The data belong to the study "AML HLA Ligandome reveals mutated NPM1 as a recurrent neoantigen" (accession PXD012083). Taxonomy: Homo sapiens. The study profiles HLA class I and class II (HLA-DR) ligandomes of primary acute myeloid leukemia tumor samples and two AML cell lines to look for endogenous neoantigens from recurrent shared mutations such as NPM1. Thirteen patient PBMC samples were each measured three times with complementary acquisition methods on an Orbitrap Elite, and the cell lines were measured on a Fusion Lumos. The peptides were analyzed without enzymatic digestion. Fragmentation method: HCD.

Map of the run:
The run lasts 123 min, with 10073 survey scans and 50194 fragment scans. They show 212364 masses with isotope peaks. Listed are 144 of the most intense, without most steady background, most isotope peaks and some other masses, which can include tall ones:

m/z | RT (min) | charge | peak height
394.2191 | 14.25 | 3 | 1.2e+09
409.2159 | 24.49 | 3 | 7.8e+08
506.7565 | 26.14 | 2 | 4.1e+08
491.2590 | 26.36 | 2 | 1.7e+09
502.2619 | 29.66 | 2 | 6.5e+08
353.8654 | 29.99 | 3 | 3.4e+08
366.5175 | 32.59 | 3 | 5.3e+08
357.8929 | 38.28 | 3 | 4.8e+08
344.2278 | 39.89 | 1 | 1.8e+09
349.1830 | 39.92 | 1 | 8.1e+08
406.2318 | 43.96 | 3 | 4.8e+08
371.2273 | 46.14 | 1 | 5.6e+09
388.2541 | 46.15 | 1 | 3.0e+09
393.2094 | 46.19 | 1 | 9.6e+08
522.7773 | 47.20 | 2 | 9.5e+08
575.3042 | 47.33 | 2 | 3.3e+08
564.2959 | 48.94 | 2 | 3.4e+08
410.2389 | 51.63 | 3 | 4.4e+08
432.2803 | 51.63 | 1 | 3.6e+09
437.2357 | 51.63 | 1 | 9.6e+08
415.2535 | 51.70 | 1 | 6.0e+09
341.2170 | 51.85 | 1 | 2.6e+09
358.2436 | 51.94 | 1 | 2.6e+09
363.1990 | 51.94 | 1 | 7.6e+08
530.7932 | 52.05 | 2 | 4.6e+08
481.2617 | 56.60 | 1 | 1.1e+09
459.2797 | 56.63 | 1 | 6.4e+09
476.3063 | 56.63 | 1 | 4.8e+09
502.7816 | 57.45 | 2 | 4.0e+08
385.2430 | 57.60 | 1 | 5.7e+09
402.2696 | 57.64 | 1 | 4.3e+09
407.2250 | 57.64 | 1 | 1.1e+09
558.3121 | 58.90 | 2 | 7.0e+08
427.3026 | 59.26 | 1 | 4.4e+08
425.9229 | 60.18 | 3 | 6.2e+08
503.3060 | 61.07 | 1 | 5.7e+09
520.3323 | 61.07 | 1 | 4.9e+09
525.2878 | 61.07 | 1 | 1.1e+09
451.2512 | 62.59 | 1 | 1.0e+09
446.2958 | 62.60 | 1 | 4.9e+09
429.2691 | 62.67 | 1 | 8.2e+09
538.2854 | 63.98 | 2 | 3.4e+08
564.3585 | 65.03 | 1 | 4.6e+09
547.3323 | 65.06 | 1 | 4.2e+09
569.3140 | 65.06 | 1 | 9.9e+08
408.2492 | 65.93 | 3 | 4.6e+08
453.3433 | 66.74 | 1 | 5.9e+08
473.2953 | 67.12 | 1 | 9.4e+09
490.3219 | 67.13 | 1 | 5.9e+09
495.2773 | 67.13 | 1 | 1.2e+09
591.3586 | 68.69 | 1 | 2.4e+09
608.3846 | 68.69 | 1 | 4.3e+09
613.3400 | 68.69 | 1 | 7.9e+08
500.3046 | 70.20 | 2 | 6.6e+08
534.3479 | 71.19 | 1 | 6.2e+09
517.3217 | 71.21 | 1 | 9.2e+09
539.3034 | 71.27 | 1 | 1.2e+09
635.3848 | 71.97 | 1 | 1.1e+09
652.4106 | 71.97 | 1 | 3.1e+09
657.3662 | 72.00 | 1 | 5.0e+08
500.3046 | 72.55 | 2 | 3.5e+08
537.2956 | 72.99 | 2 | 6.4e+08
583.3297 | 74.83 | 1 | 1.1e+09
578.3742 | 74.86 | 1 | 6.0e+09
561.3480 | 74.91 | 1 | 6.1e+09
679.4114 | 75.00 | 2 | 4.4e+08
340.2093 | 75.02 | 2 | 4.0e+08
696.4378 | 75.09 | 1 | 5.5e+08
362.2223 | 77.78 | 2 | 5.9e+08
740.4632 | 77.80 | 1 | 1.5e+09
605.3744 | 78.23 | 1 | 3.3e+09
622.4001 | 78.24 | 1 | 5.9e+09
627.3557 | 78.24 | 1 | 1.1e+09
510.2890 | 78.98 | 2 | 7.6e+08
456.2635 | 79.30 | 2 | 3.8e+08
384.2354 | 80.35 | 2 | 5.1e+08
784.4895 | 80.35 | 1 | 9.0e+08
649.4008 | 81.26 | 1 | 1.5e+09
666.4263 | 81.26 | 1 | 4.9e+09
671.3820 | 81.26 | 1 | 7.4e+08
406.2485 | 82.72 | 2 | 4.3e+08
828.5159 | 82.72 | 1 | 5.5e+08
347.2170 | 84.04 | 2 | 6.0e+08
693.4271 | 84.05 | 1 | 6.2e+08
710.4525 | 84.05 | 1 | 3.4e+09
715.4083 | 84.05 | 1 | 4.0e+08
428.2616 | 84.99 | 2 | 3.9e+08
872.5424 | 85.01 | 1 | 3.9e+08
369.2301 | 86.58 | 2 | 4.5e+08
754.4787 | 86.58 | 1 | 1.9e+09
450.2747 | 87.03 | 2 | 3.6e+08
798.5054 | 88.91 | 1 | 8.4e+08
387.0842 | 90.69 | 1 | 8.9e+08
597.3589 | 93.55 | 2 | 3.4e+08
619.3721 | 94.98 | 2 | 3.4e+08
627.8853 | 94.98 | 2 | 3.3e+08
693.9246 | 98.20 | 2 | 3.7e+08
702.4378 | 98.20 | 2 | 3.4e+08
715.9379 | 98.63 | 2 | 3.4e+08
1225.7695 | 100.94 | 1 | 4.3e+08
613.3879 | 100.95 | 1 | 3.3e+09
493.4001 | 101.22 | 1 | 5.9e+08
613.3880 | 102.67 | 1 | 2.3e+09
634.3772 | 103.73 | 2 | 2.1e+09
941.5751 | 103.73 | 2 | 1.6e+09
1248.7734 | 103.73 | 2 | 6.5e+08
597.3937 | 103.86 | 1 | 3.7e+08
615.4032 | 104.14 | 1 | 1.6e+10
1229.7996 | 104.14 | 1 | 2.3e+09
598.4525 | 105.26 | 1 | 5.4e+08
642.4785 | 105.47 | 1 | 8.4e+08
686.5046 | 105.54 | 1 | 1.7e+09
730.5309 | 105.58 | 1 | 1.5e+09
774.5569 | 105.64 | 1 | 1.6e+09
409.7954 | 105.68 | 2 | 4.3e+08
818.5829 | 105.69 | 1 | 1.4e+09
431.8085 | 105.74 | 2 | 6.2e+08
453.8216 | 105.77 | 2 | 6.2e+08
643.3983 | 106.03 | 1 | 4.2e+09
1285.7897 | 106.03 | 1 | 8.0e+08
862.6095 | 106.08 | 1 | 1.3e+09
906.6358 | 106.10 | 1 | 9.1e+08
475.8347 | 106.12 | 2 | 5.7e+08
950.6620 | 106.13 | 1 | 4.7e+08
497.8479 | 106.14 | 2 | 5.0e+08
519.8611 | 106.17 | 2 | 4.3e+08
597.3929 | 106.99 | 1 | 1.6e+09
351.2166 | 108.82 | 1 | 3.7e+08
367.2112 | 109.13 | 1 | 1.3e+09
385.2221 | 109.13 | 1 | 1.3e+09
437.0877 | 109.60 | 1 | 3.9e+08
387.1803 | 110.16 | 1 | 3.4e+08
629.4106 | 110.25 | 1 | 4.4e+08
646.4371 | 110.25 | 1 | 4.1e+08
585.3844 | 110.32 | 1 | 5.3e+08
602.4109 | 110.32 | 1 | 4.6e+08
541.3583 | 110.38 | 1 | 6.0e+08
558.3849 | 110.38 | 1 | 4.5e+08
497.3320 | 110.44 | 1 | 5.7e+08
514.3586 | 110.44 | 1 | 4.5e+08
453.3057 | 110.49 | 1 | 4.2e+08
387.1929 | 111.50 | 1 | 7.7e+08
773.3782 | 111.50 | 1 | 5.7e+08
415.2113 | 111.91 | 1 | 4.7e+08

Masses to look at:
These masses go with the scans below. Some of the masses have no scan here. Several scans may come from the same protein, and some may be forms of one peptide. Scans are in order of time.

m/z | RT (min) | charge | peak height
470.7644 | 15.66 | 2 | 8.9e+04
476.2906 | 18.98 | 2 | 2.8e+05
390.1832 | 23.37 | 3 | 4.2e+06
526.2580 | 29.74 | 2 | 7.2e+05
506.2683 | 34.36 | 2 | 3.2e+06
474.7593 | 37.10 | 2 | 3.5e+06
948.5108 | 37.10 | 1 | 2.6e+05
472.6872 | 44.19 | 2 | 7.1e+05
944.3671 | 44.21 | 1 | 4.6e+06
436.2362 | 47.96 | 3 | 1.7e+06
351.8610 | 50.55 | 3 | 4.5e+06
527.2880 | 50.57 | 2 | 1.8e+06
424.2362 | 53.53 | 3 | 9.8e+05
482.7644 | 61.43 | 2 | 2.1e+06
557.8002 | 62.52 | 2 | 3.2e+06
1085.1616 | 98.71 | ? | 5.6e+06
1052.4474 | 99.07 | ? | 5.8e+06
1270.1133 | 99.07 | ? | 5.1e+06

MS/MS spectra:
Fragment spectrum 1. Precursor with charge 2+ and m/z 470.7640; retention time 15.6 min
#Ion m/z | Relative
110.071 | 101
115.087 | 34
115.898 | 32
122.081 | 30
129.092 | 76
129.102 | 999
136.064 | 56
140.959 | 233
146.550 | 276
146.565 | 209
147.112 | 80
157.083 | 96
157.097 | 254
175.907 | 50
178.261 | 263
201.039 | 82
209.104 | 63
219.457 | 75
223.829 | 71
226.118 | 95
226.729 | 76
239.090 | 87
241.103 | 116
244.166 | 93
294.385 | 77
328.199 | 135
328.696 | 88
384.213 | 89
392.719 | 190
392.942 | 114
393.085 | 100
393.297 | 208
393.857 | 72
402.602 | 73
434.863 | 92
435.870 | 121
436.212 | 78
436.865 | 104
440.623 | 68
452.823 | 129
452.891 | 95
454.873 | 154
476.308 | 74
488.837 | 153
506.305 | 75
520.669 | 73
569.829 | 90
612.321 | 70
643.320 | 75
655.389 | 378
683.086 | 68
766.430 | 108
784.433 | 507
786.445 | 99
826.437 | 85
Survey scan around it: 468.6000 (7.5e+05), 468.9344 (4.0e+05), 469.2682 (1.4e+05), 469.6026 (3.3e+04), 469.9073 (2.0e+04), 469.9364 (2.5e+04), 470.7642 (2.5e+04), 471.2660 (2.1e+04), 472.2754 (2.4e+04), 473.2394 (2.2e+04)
Hits:
1) GVEGPRTPK | 0.95
Marked peaks: 129.10: a(2), 147.11: y(1), 157.10: b(2), 244.17: y(2), 328.20: y(6)(2+), 392.72: y(7)(2+), 655.39: y(6), 766.43: y(7)-H2O, 784.43: y(7)

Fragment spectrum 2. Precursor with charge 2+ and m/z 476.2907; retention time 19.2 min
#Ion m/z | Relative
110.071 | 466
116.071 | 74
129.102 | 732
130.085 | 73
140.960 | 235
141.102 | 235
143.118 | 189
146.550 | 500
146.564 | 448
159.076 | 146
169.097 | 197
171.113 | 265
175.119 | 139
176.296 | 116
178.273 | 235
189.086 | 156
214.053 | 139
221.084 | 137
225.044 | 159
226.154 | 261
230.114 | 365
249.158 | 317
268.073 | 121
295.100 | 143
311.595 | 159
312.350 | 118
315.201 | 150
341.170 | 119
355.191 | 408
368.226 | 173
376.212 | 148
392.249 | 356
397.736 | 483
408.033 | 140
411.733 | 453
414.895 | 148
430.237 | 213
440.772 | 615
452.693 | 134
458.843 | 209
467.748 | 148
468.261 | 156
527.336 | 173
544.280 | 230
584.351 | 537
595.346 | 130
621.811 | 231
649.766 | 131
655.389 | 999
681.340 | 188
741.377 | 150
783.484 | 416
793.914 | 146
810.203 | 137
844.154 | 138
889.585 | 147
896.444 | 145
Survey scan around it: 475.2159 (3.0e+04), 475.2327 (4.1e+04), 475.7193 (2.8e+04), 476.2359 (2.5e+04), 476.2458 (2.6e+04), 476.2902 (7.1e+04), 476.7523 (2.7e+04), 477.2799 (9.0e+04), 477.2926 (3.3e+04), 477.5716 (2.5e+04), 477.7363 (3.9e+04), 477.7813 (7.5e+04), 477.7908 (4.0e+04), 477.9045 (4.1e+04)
Hits:
1) APKAGPGVVR | 0.90
2) APKASRPPK | 0.10
Marked peaks, taking the likeliest candidate: 141.10: a(2), 169.10: b(2), 175.12: y(1), 368.23: b(4), 392.25: y(8)(2+), 440.77: y(9)(2+), 527.34: y(5), 584.35: y(6), 655.39: y(7), 783.48: y(8)

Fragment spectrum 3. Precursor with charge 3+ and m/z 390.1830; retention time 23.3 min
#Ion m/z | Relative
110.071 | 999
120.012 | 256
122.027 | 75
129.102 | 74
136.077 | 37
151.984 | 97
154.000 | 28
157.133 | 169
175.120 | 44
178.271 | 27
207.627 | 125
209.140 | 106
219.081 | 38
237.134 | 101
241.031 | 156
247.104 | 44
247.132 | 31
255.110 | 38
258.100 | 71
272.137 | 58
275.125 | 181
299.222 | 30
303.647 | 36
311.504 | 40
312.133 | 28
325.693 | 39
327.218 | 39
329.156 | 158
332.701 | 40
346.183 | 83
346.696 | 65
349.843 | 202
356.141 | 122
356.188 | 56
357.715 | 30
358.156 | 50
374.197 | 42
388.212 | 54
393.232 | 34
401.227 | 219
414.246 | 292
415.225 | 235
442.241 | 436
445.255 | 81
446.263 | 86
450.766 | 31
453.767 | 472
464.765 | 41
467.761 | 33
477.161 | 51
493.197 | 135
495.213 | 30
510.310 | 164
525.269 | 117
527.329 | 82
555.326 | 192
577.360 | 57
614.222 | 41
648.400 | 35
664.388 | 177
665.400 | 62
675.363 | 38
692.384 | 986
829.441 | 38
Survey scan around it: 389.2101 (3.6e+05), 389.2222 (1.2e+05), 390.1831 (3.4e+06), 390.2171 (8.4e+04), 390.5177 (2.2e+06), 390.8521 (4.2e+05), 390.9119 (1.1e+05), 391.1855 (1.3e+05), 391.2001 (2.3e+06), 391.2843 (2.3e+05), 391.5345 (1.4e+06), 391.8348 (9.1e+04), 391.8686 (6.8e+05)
Hits: no reliable match

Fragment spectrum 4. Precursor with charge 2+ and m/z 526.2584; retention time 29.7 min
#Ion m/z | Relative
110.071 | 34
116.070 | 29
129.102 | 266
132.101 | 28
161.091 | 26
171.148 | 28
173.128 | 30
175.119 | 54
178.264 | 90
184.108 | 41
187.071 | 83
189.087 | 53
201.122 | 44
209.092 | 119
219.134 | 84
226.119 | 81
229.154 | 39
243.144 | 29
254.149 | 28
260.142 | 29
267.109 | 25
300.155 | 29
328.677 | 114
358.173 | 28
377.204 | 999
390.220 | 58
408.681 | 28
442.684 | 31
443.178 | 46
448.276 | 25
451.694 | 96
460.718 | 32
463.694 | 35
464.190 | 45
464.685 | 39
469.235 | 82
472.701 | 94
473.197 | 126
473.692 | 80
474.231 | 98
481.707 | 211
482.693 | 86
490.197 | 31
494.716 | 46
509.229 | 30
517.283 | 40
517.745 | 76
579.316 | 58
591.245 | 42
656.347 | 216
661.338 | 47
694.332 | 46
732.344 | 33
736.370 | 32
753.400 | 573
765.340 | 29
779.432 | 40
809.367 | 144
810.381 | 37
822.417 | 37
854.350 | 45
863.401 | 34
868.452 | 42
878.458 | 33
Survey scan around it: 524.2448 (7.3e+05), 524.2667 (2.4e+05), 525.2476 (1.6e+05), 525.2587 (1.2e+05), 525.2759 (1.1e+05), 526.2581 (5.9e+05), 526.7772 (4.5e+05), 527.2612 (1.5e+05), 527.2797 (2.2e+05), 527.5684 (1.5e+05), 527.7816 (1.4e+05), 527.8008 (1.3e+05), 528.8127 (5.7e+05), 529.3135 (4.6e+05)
Hits:
1) NKDDMKTSL | 0.99
Marked peaks: 132.10: y(1), 201.12: y(2)-H2O, 219.13: y(2), 226.12: b(2)-NH3, 243.14: b(2), 358.17: b(3), 408.68: b(7)-NH3(2+), 448.28: y(4), 469.24: y(8)(2+), 473.20: b(4), 517.75: precursor-NH3(2+), 579.32: y(5), 694.33: y(6), 809.37: y(7)

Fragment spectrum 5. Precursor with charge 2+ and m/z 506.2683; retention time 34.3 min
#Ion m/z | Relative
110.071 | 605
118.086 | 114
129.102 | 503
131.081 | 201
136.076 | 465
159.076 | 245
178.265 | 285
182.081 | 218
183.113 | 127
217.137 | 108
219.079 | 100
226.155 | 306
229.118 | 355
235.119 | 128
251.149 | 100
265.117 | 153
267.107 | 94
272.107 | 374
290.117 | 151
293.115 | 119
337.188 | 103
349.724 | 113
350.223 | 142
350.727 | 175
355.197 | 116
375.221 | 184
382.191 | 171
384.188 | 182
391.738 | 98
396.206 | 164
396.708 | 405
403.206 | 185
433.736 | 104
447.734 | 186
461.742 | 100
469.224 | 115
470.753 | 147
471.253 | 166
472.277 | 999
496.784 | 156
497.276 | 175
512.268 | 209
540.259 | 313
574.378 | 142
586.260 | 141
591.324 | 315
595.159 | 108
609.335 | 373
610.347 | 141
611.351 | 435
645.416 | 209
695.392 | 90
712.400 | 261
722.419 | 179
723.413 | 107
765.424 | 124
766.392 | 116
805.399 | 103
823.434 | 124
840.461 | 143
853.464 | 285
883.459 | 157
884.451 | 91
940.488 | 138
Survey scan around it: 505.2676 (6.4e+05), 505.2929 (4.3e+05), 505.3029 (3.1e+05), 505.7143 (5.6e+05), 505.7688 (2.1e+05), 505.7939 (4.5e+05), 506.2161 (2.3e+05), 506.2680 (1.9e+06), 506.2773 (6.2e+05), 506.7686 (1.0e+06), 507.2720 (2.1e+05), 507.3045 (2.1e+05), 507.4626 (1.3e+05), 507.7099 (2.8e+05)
Hits:
1) ASMIHPKEV | 0.99
Marked peaks: 110.07: Imm-H, 118.09: y(1), 131.08: a(2), 159.08: b(2), 219.08: internal-SM, 226.16: internal-PK, 229.12: y(2)-H2O, 235.12: internal-HP, 251.15: internal-IH, 272.11: b(3)-H2O, 290.12: b(3), 337.19: internal-PKE-H2O, 355.20: internal-PKE, 375.22: y(3), 382.19: internal-MIH, 403.21: b(4), 447.73: b(8)(2+), 461.74: y(8)-H2O(2+), 469.22: internal-SMIH, 470.75: y(8)(2+), 471.25: y(8)(2+) iso1, 472.28: y(4), 512.27: a(5), 540.26: b(5), 591.32: y(5)-H2O, 609.34: y(5), 722.42: y(6), 853.46: y(7), 940.49: y(8)

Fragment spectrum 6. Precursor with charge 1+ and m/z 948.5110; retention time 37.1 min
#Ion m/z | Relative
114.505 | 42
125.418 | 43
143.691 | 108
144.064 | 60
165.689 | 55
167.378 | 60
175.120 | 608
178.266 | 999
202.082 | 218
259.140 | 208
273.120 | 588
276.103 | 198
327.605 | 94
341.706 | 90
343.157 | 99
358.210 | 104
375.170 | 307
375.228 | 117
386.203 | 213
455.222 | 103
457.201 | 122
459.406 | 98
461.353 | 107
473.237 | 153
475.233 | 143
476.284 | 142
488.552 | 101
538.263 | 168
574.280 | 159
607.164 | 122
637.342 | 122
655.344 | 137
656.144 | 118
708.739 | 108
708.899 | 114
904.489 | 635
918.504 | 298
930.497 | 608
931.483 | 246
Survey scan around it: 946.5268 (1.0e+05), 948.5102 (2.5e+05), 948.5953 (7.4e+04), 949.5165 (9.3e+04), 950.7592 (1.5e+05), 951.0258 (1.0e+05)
Hits:
1) SNALSTVTR | 0.99
Marked peaks: 175.12: y(1), 202.08: b(2), 273.12: b(3), 358.21: a(4), 386.20: b(4), 455.22: b(5)-H2O, 473.24: b(5), 476.28: y(4), 574.28: b(6), 655.34: b(7)-H2O, 930.50: precursor-H2O, 931.48: precursor-NH3

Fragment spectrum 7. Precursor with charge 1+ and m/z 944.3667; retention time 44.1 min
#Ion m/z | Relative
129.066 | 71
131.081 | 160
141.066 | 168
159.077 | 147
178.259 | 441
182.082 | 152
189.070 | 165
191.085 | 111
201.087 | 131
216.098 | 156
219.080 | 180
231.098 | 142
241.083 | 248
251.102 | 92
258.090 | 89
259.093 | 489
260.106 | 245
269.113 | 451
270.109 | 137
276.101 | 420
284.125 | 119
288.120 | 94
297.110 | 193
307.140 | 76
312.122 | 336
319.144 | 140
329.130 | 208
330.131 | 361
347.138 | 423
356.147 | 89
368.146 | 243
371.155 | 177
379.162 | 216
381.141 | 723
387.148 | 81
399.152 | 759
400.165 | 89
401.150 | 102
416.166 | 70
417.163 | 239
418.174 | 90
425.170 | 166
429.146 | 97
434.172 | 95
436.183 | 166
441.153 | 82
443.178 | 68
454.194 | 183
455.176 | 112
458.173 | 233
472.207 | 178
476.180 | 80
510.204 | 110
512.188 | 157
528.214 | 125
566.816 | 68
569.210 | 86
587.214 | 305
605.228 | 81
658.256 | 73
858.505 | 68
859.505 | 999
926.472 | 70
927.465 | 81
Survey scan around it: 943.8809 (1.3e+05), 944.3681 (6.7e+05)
Hits:
1) EEASMGASY | 0.99
Marked peaks: 182.08: y(1), 216.10: internal-GAS, 231.10: a(2), 251.10: y(2)-H2O, 258.09: internal-SMG-H2O, 259.09: b(2), 260.11: internal-MGA, 269.11: y(2), 270.11: internal-EAS-H2O, 276.10: internal-SMG, 288.12: internal-EAS, 330.13: b(3), 347.14: internal-ASMG, 379.16: y(4)-H2O, 399.15: b(4)-H2O, 417.16: b(4), 510.20: y(5)-H2O, 528.21: y(5), 587.21: b(6)-H2O, 605.23: b(6), 658.26: b(7)-H2O

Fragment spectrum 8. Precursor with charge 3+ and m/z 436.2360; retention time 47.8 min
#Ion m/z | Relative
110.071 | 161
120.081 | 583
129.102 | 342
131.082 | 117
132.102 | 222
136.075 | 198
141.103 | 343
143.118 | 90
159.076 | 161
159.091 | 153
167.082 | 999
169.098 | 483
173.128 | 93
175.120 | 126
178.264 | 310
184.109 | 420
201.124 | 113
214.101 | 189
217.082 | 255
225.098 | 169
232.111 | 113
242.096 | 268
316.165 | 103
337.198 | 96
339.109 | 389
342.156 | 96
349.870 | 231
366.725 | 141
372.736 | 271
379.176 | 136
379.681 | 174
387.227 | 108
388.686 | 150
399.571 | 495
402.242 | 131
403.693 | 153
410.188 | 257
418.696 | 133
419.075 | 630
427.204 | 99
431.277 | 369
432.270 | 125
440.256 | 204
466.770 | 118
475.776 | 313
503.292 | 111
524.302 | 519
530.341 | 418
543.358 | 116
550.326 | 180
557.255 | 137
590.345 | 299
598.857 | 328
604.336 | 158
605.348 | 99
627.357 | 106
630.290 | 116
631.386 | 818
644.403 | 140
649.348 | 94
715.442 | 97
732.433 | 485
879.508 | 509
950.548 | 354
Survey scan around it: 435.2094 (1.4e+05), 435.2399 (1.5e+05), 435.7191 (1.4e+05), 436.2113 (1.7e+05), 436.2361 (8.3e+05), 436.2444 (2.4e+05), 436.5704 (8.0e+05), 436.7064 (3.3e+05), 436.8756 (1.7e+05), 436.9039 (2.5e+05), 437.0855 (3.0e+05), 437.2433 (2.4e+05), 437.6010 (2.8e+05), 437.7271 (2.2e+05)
Hits:
1) QMPAFTTVQRK | 0.99
Marked peaks: 120.08: Imm-F, 129.10: y(1)-H2O, 232.11: a(2), 242.10: b(2)-H2O, 316.17: internal-PAF, 349.87: y(9)(3+), 366.73: y(6)(2+), 410.19: b(4)-H2O, 431.28: y(3), 440.26: y(7)(2+), 466.77: y(8)-H2O(2+), 475.78: y(8)(2+), 524.30: y(9)(2+), 530.34: y(4), 557.26: b(5)-H2O, 631.39: y(5), 732.43: y(6), 879.51: y(7), 950.55: y(8)

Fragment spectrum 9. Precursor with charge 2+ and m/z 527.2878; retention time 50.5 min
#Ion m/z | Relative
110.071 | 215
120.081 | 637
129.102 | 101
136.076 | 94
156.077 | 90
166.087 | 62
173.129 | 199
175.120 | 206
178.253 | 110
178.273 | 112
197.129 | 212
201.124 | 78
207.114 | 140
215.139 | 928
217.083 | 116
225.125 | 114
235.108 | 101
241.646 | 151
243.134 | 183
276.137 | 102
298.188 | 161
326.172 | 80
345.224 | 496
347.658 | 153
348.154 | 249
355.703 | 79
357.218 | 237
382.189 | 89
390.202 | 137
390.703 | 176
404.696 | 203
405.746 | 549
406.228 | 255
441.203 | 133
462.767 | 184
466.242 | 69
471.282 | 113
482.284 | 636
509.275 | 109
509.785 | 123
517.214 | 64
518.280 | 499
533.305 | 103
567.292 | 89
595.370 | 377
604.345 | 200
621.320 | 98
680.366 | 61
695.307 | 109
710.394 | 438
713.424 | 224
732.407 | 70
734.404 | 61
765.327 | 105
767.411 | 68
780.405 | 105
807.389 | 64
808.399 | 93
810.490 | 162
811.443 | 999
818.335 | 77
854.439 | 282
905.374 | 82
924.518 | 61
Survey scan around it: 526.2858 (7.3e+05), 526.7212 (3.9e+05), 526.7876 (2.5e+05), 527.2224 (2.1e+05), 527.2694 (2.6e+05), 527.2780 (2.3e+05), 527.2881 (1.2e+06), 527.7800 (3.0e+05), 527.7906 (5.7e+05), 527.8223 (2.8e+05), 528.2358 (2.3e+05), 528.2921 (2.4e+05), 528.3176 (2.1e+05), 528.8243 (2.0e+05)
Hits:
1) ELTDLHGLR | 0.99
Marked peaks: 110.07: Imm-H, 175.12: y(1), 215.14: a(2), 217.08: internal-TD, 225.13: b(2)-H2O, 241.65: y(4)(2+), 243.13: b(2), 298.19: y(5)(2+), 326.17: b(3)-H2O, 345.22: y(3), 355.70: y(6)(2+), 406.23: y(7)(2+), 441.20: b(4)-H2O, 462.77: y(8)(2+), 482.28: y(4), 518.28: precursor-H2O(2+), 595.37: y(5), 710.39: y(6), 811.44: y(7), 924.52: y(8)

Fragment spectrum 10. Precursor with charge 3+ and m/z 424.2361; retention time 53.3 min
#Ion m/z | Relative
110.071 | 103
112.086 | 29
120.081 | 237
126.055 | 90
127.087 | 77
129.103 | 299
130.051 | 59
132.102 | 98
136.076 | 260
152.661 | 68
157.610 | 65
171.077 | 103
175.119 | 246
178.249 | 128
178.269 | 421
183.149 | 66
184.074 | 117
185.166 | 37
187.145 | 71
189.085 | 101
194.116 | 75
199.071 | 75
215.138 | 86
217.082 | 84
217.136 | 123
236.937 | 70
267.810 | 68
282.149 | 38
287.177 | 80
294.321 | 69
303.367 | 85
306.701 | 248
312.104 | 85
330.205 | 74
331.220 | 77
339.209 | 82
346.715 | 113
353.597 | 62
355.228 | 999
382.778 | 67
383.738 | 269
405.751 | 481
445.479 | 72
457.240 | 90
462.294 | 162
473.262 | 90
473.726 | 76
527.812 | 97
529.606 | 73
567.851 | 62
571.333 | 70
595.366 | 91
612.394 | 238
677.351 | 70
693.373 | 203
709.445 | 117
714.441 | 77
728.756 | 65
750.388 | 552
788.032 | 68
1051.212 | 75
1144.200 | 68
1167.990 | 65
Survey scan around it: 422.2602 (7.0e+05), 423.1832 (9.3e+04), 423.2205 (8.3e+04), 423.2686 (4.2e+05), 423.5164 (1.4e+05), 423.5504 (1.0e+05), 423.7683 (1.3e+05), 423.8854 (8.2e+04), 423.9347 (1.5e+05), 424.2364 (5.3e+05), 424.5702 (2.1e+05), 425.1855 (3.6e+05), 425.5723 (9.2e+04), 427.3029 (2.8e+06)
Hits:
1) ESMLTPPIARR | 0.99
Marked peaks: 112.09: Imm-R-NH3, 175.12: y(1), 189.09: a(2), 199.07: b(2)-H2O, 217.08: b(2), 306.70: y(5)(2+), 331.22: y(2), 346.72: y(6)-NH3(2+), 355.23: y(6)(2+), 405.75: y(7)(2+), 462.29: y(8)(2+), 527.81: y(9)(2+), 571.33: y(10)(2+), 595.37: y(5)-NH3, 612.39: y(5), 709.45: y(6)

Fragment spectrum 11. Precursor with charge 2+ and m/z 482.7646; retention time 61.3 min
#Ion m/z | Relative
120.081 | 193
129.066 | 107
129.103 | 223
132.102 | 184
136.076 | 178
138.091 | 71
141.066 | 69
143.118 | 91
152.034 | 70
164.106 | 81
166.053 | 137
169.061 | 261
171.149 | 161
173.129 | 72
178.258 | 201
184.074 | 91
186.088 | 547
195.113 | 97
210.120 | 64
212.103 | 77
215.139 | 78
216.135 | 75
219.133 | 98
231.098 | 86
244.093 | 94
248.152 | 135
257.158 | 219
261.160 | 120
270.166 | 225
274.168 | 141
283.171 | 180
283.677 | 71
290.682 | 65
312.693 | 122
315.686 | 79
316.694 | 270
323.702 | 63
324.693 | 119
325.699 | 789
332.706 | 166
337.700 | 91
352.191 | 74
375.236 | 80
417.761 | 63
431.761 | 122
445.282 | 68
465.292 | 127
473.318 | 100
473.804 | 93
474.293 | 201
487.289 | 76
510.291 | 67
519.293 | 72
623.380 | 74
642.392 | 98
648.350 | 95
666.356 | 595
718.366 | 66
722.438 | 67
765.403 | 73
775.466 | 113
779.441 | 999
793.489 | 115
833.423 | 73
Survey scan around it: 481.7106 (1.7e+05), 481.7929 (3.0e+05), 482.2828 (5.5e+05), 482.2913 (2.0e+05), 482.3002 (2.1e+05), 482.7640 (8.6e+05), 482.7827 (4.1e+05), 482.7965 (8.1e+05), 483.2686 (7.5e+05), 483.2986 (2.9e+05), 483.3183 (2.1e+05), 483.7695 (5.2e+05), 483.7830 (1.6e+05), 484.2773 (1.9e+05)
Hits:
1) GQLFRGSSL | 0.99
Marked peaks: 120.08: Imm-F, 132.10: y(1), 169.06: b(2)-NH3, 186.09: b(2), 219.13: y(2), 519.29: y(5), 648.35: y(6)-H2O, 666.36: y(6), 779.44: y(7), 833.42: b(8)

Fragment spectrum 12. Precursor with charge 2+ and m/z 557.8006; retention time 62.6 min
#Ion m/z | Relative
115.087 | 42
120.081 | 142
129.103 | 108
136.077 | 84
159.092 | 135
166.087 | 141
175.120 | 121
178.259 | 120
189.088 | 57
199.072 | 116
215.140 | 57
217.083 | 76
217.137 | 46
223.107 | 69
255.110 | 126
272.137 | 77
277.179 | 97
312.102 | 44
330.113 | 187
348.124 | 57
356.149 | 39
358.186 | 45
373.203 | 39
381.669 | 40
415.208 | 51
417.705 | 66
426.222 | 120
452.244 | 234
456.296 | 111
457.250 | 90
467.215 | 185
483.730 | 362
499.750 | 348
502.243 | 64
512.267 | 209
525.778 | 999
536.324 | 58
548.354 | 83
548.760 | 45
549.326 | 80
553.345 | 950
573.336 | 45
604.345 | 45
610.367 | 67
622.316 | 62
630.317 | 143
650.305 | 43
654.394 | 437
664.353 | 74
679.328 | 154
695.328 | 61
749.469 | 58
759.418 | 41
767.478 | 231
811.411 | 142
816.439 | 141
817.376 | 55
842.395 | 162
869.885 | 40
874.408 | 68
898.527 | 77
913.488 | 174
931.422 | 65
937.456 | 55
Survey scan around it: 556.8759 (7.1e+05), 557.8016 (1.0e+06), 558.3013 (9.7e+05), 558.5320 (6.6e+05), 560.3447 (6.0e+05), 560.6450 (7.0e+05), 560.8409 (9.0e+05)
Against scan 10, this peptide measures about 156.10 Da lighter. The peaks in common include scan 10's b(2) and y(1). Moved by the same mass, divided by the ion's charge: scan 10's y(5) to 456.30 (y(4) here), y(6) to 553.35 (y(5) here), y(6)(2+) to 277.18 (y(5)(2+) here).
Hits:
1) ESMLTPPIAR | 0.99
Marked peaks: 175.12: y(1), 189.09: a(2), 199.07: b(2)-H2O, 217.08: b(2), 277.18: y(5)(2+), 330.11: b(3)-H2O, 348.12: b(3), 456.30: y(4), 536.32: y(5)-NH3, 553.35: y(5), 654.39: y(6), 749.47: y(7)-H2O, 767.48: y(7), 898.53: y(8)

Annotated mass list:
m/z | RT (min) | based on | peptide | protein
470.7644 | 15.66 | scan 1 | GVEGPRTPK | LARP1
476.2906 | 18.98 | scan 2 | APKAGPGVVR | MAPRE1
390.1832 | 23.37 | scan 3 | unlabelled | -
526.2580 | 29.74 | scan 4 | NKDDMKTSL | MTCH1
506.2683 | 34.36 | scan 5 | ASMIHPKEV | CNOT10
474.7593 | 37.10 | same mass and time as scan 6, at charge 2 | SNALSTVTR | MTCH1
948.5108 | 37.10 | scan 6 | SNALSTVTR | MTCH1
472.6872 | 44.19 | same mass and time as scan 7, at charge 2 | EEASMGASY | FANCD2
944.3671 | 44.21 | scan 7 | EEASMGASY | FANCD2
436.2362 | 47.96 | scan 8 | QMPAFTTVQRK | CNOT10
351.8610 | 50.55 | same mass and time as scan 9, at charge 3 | ELTDLHGLR | UNC13D
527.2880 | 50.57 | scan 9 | ELTDLHGLR | UNC13D
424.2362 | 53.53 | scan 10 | ESMLTPPIARR | FANCD2
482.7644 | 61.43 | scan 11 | GQLFRGSSL | MTCH1
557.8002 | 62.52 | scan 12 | ESMLTPPIAR | FANCD2
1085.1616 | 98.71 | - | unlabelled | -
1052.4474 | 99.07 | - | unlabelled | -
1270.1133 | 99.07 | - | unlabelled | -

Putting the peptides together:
- Scans 4, 6 and 11: 3 peptides of Mitochondrial carrier homolog 1 (MTCH1, Q9NZJ7). These scans cover residues 158-166, 183-191 and 367-375 of its 389 residues.
- Scans 5 and 8: 2 peptides of CCR4-NOT transcription complex subunit 10 (CNOT10, Q9H9A5). These scans cover residues 670-678 and 734-744 of its 744 residues.
- Scans 7, 10 and 12: 3 peptides of Fanconi anemia group D2 protein (FANCD2, Q9BXW9). These scans cover residues 123-131 and 977-987 of its 1451 residues.